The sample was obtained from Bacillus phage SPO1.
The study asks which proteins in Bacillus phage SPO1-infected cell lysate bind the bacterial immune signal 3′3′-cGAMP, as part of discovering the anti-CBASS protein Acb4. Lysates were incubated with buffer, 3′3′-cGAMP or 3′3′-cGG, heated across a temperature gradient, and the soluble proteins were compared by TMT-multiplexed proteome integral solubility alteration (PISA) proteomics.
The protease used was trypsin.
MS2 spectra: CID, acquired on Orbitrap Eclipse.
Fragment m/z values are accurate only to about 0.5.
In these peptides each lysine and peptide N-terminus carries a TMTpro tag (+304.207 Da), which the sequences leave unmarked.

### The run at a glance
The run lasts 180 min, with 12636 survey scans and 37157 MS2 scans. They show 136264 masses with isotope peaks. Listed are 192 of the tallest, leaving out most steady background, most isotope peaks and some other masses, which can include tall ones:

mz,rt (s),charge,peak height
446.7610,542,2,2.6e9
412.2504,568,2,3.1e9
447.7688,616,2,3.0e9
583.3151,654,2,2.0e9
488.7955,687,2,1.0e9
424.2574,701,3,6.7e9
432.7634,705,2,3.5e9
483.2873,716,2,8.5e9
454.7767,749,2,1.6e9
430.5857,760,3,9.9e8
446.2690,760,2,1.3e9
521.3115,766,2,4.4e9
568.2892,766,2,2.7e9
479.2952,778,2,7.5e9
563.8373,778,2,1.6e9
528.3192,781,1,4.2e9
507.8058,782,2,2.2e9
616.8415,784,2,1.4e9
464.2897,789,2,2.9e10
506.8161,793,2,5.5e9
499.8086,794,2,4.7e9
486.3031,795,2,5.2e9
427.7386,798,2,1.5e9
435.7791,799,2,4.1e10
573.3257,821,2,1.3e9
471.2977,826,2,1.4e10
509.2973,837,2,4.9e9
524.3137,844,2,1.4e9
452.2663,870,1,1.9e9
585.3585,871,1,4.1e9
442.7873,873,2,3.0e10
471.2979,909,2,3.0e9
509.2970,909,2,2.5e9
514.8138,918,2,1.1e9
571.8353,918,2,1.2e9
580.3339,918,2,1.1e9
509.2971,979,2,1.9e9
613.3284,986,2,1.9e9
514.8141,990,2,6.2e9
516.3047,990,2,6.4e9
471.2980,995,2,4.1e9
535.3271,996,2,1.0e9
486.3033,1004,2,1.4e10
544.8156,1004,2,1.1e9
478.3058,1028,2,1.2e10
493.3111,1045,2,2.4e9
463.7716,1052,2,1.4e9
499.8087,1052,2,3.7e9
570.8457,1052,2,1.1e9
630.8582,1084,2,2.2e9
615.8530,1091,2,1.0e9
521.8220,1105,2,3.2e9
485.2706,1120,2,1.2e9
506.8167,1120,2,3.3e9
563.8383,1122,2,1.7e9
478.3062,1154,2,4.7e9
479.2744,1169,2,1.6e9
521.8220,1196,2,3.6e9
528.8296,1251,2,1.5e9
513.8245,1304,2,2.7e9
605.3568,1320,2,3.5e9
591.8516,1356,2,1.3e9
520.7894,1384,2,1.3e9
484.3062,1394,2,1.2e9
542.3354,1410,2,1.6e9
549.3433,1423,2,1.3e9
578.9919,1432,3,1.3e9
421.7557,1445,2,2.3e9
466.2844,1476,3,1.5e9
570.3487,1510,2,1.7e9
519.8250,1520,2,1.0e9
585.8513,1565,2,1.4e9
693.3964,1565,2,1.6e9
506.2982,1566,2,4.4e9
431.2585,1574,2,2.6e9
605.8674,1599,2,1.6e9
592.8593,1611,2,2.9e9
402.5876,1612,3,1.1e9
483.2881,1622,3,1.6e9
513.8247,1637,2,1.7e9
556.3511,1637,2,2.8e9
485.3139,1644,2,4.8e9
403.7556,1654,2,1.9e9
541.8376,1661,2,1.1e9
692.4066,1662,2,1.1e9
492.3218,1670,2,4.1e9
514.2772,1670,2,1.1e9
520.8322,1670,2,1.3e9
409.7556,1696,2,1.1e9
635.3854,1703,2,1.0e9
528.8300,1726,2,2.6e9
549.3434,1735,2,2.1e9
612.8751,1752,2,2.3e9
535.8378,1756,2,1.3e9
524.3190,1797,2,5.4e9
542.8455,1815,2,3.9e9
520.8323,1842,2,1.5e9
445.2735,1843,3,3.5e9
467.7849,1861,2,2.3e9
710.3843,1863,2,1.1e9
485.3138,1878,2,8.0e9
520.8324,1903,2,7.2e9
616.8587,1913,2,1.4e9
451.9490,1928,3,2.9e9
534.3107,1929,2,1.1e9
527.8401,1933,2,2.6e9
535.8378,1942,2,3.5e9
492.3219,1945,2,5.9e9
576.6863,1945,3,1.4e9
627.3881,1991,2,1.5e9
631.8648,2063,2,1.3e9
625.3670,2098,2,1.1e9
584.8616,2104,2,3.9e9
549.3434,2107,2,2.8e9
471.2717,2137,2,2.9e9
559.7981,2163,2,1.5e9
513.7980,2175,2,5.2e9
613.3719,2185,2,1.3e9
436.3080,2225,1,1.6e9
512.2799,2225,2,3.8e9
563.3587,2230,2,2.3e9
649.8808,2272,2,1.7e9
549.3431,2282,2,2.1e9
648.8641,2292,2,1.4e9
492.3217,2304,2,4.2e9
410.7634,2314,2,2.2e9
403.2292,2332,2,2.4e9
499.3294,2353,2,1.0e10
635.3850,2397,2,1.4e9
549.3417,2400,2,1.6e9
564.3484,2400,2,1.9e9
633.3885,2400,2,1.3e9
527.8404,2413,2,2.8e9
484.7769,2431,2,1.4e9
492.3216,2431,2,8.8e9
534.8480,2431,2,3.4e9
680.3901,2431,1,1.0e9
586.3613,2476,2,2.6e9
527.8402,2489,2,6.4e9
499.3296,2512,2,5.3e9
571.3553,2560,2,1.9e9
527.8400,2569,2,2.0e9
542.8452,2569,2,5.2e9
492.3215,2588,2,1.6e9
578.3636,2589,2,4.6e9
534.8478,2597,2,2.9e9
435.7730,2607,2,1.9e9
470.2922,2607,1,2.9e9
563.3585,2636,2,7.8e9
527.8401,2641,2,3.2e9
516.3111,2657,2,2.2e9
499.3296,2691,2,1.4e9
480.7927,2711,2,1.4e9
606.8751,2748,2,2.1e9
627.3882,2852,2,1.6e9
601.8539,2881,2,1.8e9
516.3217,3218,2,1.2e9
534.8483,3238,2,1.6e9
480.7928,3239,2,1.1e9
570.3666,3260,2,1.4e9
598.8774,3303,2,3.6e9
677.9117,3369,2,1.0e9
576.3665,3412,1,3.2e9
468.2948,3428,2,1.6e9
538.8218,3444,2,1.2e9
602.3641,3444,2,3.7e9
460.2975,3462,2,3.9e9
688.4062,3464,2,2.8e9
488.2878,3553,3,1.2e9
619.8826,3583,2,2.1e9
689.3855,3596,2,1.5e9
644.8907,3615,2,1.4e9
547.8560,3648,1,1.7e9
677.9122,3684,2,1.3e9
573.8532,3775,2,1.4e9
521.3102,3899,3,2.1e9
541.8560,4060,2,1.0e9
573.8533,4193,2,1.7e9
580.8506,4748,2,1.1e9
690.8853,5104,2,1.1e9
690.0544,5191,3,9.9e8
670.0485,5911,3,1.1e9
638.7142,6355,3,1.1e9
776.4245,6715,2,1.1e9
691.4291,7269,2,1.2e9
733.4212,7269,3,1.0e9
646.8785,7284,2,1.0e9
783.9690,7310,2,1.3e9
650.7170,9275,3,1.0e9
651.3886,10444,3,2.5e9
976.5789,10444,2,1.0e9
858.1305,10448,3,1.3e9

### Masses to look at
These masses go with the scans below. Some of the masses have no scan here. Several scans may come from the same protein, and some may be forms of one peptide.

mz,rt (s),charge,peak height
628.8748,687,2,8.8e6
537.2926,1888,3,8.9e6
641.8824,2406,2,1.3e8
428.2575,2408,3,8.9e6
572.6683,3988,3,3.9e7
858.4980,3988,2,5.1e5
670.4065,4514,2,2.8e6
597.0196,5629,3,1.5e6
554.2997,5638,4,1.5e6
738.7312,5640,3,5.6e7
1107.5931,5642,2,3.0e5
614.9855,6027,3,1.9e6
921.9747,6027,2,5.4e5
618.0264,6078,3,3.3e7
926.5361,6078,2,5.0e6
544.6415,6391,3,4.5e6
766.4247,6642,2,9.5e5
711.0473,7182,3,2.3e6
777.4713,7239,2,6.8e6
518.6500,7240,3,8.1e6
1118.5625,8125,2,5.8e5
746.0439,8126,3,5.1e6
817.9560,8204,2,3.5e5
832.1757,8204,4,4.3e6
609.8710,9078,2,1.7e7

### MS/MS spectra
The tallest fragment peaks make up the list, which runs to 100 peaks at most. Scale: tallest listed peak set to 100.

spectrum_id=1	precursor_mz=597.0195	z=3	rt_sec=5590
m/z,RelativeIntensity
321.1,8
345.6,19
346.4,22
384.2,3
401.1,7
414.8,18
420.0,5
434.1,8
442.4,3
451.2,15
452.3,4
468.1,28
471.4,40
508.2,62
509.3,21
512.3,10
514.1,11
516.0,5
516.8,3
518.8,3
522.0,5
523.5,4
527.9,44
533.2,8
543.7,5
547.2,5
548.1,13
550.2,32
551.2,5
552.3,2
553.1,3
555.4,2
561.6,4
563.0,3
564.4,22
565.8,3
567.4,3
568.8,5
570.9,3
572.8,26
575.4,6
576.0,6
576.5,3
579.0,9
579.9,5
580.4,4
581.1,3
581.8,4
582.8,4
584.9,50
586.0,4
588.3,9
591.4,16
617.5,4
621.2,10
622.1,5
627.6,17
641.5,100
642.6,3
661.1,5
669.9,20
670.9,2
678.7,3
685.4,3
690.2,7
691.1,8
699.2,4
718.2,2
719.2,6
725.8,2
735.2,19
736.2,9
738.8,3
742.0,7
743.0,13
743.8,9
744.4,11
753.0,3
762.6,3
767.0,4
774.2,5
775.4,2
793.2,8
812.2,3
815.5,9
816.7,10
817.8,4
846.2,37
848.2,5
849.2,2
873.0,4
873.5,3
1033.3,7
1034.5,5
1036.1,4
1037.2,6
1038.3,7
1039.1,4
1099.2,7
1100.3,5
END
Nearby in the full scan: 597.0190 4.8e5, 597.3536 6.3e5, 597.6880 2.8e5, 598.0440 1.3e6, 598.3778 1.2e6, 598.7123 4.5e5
Peaks accounted for:
451.2,y1+ +K
508.2,y2+ +G
621.2,y3+ +I
735.2,y4+ +N
699.2,b3+ +EQH
414.8,b4++ +E
471.4,b5++ +L
527.9,b6++ +I
584.9,b7++ +N
641.5,b8++ +I
669.9,b9++ +G
452.3,y1+ iso1
509.3,y2+ iso1
622.1,y3+ iso1
736.2,y4+ iso1
Likeliest peptide: EQHELINIGK (prob. 99%)

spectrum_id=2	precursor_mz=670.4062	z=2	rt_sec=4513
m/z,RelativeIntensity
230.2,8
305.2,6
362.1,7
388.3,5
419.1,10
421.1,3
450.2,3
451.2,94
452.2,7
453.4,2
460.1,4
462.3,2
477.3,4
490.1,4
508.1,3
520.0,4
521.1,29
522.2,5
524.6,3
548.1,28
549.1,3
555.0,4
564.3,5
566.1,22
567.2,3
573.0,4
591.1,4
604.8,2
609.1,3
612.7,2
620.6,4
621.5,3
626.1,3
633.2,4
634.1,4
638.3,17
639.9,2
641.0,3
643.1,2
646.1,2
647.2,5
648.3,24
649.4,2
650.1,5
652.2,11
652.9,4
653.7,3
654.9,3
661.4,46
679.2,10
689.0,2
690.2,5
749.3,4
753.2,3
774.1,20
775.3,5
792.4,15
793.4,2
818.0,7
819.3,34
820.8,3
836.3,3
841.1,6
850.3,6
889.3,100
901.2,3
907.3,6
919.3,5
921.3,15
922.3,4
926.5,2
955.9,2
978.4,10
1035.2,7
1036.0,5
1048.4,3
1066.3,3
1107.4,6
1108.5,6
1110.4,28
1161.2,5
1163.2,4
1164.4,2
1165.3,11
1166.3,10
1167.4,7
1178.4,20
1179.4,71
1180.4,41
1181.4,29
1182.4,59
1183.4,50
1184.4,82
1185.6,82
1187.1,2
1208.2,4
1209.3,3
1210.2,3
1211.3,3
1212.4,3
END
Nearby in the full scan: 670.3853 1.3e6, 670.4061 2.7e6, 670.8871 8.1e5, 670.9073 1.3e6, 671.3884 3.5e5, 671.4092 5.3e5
Peaks accounted for:
451.2,y1+ +K
566.1,y2+ +D
679.2,y3+ +I
792.4,y4+ +I
921.3,y5+ +E
978.4,y6+ +G
362.1,b1+ +G
419.1,b2+ +G
548.1,b3+ +E
889.3,b6+ +IID
633.2,a4+
661.4,precursor-H2O++
452.2,y1+ iso1
567.2,y2+ iso1
793.4,y4+ iso1
922.3,y5+ iso1
Likeliest peptide: GGEIIDK (prob. 99%)

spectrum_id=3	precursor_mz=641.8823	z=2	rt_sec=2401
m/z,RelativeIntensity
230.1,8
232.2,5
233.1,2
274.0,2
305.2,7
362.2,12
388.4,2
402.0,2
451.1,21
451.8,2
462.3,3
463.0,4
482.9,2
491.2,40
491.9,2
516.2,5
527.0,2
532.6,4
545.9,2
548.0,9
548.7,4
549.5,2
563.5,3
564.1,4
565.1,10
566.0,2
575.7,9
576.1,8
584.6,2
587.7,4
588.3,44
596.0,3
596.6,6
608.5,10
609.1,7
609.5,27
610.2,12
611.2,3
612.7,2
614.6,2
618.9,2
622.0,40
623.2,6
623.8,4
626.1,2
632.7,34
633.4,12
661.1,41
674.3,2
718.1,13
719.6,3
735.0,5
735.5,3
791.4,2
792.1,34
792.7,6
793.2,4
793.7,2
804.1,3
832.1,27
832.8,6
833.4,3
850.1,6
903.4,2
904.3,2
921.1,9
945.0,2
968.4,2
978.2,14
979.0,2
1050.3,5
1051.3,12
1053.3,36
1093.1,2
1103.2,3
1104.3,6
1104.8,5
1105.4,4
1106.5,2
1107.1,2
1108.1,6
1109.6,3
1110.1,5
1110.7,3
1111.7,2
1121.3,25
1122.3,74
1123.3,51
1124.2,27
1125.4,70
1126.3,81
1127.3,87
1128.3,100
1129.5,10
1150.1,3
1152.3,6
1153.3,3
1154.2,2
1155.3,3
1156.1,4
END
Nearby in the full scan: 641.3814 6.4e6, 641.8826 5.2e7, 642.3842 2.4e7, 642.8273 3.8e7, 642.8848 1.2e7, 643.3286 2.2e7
Peaks accounted for:
451.1,y1+ +K
565.1,y2+ +N
622.0,y3+ +G
792.1,y5+ +GL
921.1,y6+ +E
362.2,b1+ +G
491.2,b2+ +E
548.0,b3+ +G
661.1,b4+ +L
718.1,b5+ +G
832.1,b6+ +N
463.0,a2+
632.7,precursor-H2O++
566.0,y2+ iso1
623.2,y3+ iso1
Likeliest peptide: GEGLGNK (prob. 99%)

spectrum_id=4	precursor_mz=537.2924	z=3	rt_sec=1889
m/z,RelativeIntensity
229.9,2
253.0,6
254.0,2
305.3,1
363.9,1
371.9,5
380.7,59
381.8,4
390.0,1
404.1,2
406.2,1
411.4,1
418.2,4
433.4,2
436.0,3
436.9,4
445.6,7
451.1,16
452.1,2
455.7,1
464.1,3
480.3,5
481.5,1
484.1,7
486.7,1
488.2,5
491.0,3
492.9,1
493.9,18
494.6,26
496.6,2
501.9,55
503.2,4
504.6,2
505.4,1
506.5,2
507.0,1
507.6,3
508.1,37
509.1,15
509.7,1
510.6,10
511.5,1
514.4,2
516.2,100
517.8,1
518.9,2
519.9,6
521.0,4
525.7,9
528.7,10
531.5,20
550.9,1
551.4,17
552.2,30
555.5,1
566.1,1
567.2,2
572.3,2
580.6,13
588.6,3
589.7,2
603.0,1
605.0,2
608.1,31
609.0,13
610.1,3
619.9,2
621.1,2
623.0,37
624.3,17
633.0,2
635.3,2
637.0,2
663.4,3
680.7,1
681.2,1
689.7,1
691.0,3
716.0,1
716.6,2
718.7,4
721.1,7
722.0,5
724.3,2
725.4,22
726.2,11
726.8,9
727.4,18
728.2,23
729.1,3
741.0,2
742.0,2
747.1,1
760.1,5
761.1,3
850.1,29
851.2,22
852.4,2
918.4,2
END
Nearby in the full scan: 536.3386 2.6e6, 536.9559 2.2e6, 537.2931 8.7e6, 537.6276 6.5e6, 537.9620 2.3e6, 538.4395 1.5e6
Peaks accounted for:
451.1,y1+ +K
508.1,y2+ +G
623.0,y3+ +D
380.7,y4++ +H
501.9,y6++ +IE
608.1,b3+ +TSD
850.1,b5+ +IE
494.6,b6++ +H
552.2,b7++ +D
580.6,b8++ +G
452.1,y1+ iso1
509.1,y2+ iso1
609.0,b3+ iso1
Likeliest peptide: TSDIEHDGK (prob. 99%)

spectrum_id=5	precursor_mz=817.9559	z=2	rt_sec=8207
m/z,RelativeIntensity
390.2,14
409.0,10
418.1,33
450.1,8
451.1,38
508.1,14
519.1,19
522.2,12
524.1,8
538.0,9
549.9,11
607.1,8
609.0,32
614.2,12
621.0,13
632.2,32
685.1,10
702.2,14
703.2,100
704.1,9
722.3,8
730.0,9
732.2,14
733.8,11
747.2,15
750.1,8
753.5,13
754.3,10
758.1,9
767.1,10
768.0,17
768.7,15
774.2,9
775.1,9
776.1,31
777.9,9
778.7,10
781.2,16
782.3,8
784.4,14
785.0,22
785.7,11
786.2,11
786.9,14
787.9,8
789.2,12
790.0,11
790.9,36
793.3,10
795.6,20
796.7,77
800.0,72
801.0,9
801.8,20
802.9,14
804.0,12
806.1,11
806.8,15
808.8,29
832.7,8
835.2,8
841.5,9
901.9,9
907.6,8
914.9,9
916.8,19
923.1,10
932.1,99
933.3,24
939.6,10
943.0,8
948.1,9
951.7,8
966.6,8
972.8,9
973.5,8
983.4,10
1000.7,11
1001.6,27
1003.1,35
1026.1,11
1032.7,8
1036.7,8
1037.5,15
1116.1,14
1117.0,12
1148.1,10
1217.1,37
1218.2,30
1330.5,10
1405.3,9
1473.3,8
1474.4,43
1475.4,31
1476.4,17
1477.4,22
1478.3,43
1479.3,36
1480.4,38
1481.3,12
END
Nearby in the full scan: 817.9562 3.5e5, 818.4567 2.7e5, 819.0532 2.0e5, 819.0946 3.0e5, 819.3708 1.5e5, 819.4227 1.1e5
Peaks accounted for:
409.0,y3+ +FSR
538.0,y4+ +E
609.0,y5+ +A
835.2,y7+ +PE
932.1,y8+ +P
1003.1,y9+ +A
519.1,b2+ +LT
632.2,b3+ +L
703.2,b4+ +A
614.2,b3-H2O+
685.1,b4-H2O+
390.2,a1+
418.1,b1+ or y7++
808.8,precursor-H2O++
704.1,b4+ iso1
Likeliest peptide: LTLAPPEAEFSR (prob. 95%)

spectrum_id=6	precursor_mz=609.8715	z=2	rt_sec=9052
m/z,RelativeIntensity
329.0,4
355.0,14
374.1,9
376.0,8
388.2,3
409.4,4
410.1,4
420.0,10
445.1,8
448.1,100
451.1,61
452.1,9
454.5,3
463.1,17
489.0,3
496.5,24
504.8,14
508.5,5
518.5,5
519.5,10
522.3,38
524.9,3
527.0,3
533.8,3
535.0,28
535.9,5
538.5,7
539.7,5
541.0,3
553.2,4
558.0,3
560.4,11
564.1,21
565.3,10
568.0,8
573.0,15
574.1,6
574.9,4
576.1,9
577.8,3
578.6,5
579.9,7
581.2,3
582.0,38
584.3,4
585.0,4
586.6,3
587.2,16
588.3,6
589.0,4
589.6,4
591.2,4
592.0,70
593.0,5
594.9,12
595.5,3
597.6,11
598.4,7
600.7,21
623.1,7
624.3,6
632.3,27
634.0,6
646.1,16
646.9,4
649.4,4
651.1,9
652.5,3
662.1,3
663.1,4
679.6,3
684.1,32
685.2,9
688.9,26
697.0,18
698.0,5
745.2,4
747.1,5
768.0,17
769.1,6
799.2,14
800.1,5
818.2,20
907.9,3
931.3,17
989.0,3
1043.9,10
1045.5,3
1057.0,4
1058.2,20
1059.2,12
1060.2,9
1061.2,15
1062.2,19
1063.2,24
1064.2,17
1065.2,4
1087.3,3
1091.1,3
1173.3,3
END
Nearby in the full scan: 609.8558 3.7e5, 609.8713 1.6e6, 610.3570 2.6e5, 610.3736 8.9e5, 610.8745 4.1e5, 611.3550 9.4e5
Peaks accounted for:
684.1,y6+
799.2,y7+ +D
420.0,b1+ +D
535.0,b2+ +D
634.0,b3+ +V
747.1,b4+ +L
818.2,b5+ +A
931.3,b6+ +I
600.7,precursor-H2O++
535.9,b2+ iso1
685.2,y6+ iso1
Likeliest peptide: DDVLAILR (prob. 90%)

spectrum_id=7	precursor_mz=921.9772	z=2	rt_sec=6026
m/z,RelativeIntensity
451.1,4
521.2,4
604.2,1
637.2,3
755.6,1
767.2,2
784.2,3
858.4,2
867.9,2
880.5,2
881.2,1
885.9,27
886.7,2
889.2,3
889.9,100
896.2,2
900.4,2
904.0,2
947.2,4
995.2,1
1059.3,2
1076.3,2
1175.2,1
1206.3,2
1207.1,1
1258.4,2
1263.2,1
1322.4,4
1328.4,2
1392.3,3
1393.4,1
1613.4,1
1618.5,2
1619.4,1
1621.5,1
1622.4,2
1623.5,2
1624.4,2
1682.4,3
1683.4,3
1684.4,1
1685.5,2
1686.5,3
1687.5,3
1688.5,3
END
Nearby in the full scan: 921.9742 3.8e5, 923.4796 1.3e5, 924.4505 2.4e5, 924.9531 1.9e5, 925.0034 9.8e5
Peaks accounted for:
451.1,y1+ +K
637.2,y3+ +GE
784.2,y4+ +F
947.2,y5+ +Y
1076.3,y6+ +E
1322.4,y8+ +M[+15.9949]V
521.2,b2+ +TD
896.2,b5+ +M[+15.9949]VE
1392.3,b9+
1393.4,b9+ iso1
Likeliest peptide: TDM[+15.9949]VEYFGEK (prob. 90%)

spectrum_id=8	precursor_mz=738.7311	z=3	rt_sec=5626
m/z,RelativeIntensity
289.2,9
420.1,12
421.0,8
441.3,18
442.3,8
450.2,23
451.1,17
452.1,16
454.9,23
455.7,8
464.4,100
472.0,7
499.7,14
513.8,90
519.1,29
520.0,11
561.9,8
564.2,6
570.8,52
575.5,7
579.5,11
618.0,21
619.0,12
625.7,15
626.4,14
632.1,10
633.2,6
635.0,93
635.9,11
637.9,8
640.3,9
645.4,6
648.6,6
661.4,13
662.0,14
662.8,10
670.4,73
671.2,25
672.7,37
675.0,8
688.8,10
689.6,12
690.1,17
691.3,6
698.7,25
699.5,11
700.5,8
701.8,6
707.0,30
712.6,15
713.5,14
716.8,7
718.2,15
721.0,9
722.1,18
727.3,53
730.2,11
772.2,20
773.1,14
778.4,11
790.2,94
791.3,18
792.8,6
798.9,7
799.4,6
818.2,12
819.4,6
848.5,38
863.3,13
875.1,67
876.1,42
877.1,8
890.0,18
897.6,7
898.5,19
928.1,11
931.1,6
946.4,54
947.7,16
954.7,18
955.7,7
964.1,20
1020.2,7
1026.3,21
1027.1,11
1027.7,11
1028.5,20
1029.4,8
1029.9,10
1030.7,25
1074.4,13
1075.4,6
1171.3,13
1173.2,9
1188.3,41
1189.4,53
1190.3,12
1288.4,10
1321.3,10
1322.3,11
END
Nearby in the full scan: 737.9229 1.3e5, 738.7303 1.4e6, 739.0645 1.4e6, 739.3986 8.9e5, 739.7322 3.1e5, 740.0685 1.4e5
Peaks accounted for:
618.0,y5+
818.2,y7+ +SL
875.1,y8+ +G
946.4,y9+ +A
1074.4,y10+ +Q
1188.3,y11+ +N
712.6,y13++ +HV
420.1,b1+ +D
632.1,b3+ +VL
790.2,b5+ +GT
464.4,b6++ +H
1026.3,b7+ +V
513.8,b7++
570.8,b8++ +N
635.0,b9++ +Q
670.4,b10++ +A
698.7,b11++ +G
798.9,b13++ +SL
1020.2,b17++
772.2,b5-H2O+
625.7,b9-H2O++
519.1,b2+ or y4+
848.5,b14++ or y16++
791.3,b5+ iso1
819.4,y7+ iso1
876.1,y8+ iso1
1027.1,b7+ iso1
1075.4,y10+ iso1
Likeliest peptide: DVLGTHVNQAGSLVTENR (prob. 99%)

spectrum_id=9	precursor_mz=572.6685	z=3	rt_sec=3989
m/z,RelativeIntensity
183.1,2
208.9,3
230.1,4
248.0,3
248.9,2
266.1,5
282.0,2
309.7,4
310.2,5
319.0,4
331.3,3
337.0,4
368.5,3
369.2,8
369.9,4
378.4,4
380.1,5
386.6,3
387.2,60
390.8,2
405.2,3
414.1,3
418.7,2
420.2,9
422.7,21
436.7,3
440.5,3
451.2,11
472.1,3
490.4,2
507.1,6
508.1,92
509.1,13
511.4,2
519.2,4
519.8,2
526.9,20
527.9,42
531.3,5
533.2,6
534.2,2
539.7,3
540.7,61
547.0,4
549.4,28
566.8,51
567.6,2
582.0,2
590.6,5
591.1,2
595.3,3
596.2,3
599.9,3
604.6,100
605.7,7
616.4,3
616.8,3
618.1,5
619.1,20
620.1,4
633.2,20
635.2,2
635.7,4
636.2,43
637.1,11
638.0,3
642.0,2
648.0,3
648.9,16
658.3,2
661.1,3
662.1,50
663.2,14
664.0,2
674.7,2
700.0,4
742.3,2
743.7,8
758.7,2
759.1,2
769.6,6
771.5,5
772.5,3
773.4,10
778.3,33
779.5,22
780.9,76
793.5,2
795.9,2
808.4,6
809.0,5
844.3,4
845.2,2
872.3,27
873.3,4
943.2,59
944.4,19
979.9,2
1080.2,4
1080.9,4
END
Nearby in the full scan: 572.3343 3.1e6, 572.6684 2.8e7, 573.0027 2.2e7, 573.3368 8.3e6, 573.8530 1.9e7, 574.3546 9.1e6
Peaks accounted for:
451.2,y1+ +K
508.1,y2+ +G
636.2,y3+ +Q
773.4,y4+ +H
387.2,y4++
844.3,y5+ +A
422.7,y5++
527.9,y7++ +PI
648.9,y9++ +IE
420.2,b1+ +D
662.1,b3+ +IE
872.3,b5+ +PI
943.2,b6+ +A
540.7,b7++ +H
604.6,b8++ +Q
633.2,b9++ +G
619.1,y3-NH3+
566.8,precursor-H2O+++
509.1,y2+ iso1
620.1,y3-NH3+ iso1
637.1,y3+ iso1
663.2,b3+ iso1
845.2,y5+ iso1
873.3,b5+ iso1
944.4,b6+ iso1
Likeliest peptide: DIEPIAHQGK (prob. 99%)

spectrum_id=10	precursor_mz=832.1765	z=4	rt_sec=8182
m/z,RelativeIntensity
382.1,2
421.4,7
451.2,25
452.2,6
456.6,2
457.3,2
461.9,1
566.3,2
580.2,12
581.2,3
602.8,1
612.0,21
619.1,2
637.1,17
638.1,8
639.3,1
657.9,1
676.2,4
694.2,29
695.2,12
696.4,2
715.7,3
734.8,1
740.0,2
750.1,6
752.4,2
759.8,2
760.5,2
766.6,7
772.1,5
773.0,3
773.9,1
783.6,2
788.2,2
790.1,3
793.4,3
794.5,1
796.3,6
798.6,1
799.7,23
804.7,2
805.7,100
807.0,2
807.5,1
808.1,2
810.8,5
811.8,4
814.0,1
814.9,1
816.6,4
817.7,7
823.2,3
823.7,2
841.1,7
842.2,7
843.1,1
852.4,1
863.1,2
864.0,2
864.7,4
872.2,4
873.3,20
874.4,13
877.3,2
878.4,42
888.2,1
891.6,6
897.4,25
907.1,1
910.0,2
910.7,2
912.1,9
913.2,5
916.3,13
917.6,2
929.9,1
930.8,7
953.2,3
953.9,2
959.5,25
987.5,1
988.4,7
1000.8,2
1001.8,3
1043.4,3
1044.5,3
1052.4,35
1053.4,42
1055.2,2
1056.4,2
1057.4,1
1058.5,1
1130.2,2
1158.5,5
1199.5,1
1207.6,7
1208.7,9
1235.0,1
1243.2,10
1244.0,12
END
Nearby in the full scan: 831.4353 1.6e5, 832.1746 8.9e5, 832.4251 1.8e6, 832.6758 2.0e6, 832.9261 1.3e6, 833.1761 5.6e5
Peaks accounted for:
451.2,y1+ +K
580.2,y2+ +E
637.1,y3+ +G
694.2,y4+ +G
841.1,y5+ +F
912.1,y6+ +A
612.0,y9++ +PNV
873.3,b13++
1052.4,b16++ +NDE
1207.6,b19++ +PNV
1243.2,b20++ +A
823.2,y5-H2O+
452.2,y1+ iso1
581.2,y2+ iso1
638.1,y3+ iso1
695.2,y4+ iso1
913.2,y6+ iso1
Likeliest peptide: IETGM[+15.9949]IHVNDTTINDEPNVAFGGEK (prob. 99%)

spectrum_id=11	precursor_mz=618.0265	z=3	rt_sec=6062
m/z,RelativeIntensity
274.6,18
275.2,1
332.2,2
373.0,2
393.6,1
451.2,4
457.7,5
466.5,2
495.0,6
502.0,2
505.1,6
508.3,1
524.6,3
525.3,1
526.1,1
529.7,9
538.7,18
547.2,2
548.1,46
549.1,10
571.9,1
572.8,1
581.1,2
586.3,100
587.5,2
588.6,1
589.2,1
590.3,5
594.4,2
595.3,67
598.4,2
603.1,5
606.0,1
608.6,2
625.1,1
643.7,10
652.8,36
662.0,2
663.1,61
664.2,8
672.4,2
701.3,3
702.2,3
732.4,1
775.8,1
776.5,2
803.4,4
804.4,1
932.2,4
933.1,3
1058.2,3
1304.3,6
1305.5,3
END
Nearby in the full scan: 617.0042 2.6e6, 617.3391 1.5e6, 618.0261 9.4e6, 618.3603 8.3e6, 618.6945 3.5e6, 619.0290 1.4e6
Peaks accounted for:
451.2,y1+ +K
548.1,y2+ +P
274.6,y2++
663.1,y3+ +D
332.2,y3++
702.2,b4+
803.4,b5+ +T
932.2,b6+ +E
495.0,b7++ +G
538.7,b8++ +S
595.3,b9++ +I
1304.3,b10+ +D
652.8,b10++
701.3,b11++ +P
457.7,b6-H2O++
529.7,b8-H2O++
586.3,b9-H2O++
643.7,b10-H2O++
549.1,y2+ iso1
664.2,y3+ iso1
804.4,b5+ iso1
933.1,b6+ iso1
1305.5,b10+ iso1
Likeliest peptide: GQVLTEGSIDPK (prob. 99%)

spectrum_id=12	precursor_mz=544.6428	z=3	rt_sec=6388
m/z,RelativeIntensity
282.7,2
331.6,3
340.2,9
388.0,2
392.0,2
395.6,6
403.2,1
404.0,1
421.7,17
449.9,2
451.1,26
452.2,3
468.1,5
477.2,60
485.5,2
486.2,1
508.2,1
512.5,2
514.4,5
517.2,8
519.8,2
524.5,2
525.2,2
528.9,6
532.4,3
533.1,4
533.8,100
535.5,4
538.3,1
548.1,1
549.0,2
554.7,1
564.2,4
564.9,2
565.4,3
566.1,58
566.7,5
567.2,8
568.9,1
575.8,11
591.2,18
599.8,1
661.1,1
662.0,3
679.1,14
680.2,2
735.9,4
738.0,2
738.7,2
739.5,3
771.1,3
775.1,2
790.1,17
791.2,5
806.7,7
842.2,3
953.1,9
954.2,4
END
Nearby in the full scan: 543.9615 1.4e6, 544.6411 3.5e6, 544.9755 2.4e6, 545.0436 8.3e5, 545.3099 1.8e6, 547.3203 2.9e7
Peaks accounted for:
451.1,y1+ +K
566.1,y2+ +D
679.1,y3+ +L
340.2,y3++
842.2,y4+ +Y
421.7,y4++
662.0,b3+ +EDL
790.1,b4+ +Q
395.6,b4++
953.1,b5+ +Y
477.2,b5++
533.8,b6++ +L
591.2,b7++ +D
452.2,y1+ iso1
680.2,y3+ iso1
791.2,b4+ iso1
954.2,b5+ iso1
Likeliest peptide: EDLQYLDK (prob. 99%)

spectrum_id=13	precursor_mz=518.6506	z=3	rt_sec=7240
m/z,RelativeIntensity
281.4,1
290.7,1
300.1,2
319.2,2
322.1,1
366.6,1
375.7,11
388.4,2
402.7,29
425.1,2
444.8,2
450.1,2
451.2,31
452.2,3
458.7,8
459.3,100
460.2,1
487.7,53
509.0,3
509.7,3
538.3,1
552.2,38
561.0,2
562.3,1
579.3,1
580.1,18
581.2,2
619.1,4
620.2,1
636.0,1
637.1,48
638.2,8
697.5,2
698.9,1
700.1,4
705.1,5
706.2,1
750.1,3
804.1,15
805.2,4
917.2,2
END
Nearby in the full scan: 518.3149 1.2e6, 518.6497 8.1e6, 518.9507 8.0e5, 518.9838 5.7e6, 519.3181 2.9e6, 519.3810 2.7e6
Peaks accounted for:
451.2,y1+ +K
580.1,y2+ +E
637.1,y3+ +G
750.1,y4+ +L
375.7,y4++
705.1,b4+
804.1,b5+ +V
402.7,b5++
459.3,b6++ +L
487.7,b7++ +G
552.2,b8++ +E
619.1,y3-H2O+
450.1,b6-H2O++
452.2,y1+ iso1
581.2,y2+ iso1
620.2,y3-H2O+ iso1
638.2,y3+ iso1
706.2,b4+ iso1
805.2,b5+ iso1
Likeliest peptide: TVAEVLGEK (prob. 99%)

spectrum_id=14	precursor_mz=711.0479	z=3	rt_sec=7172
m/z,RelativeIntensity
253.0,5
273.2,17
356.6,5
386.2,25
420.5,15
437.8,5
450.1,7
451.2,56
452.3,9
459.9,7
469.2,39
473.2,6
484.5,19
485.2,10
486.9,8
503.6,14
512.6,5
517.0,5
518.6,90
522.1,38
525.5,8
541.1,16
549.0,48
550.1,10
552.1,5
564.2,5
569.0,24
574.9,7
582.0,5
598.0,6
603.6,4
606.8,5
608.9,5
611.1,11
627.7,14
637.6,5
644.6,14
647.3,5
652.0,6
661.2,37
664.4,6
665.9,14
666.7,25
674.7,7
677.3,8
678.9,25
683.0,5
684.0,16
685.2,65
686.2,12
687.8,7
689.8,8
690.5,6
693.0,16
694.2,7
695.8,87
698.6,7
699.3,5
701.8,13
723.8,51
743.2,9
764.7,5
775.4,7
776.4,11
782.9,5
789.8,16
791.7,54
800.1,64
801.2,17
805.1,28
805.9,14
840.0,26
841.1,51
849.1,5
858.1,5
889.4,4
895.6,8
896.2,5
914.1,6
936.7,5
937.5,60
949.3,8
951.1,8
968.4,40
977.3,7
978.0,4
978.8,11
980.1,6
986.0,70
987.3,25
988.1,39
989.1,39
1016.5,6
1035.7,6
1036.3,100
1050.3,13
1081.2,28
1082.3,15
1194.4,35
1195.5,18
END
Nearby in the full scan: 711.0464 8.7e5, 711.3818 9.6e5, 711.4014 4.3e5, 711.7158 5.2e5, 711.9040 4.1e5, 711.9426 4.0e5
Peaks accounted for:
451.2,y1+ +K
522.1,y2+ +A
685.2,y3+ +Y
800.1,y4+ +D
937.5,y5+ +H
469.2,y5++
1050.3,y6+ +I
791.7,y10++
549.0,b2+ +ED
840.0,b4+ +YQ
968.4,b5+ +Q
1081.2,b6+ +I
541.1,b6++
1194.4,b7+ +I
666.7,b8++ +H
723.8,b9++ +D
805.1,b10++ +Y
841.1,b11++ +A
684.0,a3+
452.3,y1+ iso1
550.1,b2+ iso1
686.2,y3+ iso1
801.2,y4+ iso1
1082.3,b6+ iso1
1195.5,b7+ iso1
Likeliest peptide: EDYQQIIHDYAK (prob. 99%)

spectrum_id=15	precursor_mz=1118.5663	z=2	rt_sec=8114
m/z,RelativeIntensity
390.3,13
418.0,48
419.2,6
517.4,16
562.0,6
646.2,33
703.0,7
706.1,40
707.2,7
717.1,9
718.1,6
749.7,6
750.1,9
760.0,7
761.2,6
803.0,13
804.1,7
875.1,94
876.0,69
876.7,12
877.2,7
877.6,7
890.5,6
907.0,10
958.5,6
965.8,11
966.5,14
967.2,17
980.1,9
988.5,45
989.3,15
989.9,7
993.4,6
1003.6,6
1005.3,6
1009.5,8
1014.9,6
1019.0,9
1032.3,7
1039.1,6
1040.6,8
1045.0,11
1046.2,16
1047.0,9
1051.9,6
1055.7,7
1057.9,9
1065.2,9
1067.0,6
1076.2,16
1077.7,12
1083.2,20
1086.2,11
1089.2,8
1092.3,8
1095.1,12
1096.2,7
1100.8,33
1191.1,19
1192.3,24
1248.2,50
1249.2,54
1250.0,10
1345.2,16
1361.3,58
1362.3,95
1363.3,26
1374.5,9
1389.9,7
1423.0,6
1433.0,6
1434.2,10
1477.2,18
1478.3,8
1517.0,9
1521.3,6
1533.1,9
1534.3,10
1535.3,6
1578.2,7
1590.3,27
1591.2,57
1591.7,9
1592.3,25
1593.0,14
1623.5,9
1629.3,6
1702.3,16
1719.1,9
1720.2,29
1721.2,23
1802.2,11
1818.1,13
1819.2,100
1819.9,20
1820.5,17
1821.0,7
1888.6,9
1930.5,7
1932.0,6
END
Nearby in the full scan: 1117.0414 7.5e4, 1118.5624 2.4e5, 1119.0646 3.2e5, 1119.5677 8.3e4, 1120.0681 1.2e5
Peaks accounted for:
803.0,y7+
1191.1,y10+ +PQY
1248.2,y11+ +G
1361.3,y12+ +I
1590.3,y15+ +GGD
418.0,b1+ +I
517.4,b2+ +V
646.2,b3+ +E
875.1,b6+ +GGD
988.5,b7+ +I
1076.2,y9-H2O+
419.2,b1+ iso1
804.1,y7+ iso1
Likeliest peptide: IVEGGDIGPQYSGYFSSR (prob. 99%)

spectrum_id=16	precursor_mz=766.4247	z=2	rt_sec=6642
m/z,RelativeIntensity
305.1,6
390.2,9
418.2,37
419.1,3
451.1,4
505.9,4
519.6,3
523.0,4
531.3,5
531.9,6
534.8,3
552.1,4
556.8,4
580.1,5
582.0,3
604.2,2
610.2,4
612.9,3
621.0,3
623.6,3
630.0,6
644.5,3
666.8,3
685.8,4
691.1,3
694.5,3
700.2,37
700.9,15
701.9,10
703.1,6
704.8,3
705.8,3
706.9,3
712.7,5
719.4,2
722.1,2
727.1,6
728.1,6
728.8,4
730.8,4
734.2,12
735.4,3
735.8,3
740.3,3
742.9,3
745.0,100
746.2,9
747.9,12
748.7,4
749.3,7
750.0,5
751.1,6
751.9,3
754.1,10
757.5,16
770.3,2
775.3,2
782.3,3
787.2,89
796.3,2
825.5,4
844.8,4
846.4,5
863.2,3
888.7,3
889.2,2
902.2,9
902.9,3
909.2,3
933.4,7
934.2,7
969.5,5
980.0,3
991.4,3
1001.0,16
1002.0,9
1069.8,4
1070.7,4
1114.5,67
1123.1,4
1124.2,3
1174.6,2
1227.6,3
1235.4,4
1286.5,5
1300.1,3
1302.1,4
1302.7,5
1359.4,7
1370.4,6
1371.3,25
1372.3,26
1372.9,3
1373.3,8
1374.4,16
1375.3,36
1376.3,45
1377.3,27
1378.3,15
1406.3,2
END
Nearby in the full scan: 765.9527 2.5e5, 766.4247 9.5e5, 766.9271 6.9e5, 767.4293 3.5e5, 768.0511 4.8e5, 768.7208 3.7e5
Peaks accounted for:
523.0,y5+
787.2,y7+ +TY
902.2,y8+ +D
1001.0,y9+ +V
1114.5,y10+ +I
418.2,b1+ +I
531.3,b2+ +I
745.0,b4+ +VD
846.4,b5+ +T
1286.5,b9+
991.4,b6-H2O+
390.2,a1+
757.5,precursor-H2O++
419.1,b1+ iso1
746.2,b4+ iso1
1002.0,y9+ iso1
Likeliest peptide: IIVDTYGGYAR (prob. 98%)

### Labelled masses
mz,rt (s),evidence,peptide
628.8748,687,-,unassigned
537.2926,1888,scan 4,TSDIEHDGK
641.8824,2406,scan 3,GEGLGNK
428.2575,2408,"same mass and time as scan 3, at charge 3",GEGLGNK
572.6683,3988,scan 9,DIEPIAHQGK
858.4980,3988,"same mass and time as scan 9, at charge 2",DIEPIAHQGK
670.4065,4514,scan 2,GGEIIDK
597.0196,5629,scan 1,EQHELINIGK
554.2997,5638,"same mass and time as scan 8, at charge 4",DVLGTHVNQAGSLVTENR
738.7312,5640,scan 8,DVLGTHVNQAGSLVTENR
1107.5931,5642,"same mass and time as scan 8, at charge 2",DVLGTHVNQAGSLVTENR
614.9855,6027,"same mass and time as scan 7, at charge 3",TDM[+15.9949]VEYFGEK
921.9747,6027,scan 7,TDM[+15.9949]VEYFGEK
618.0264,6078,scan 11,GQVLTEGSIDPK
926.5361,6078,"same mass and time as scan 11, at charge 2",GQVLTEGSIDPK
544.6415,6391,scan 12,EDLQYLDK
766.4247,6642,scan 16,IIVDTYGGYAR
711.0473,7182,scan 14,EDYQQIIHDYAK
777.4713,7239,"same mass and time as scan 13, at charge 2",TVAEVLGEK
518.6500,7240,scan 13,TVAEVLGEK
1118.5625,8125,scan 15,IVEGGDIGPQYSGYFSSR
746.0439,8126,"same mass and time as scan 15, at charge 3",IVEGGDIGPQYSGYFSSR
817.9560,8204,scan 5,LTLAPPEAEFSR
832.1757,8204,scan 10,IETGM[+15.9949]IHVNDTTINDEPNVAFGGEK
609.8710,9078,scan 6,DDVLAILR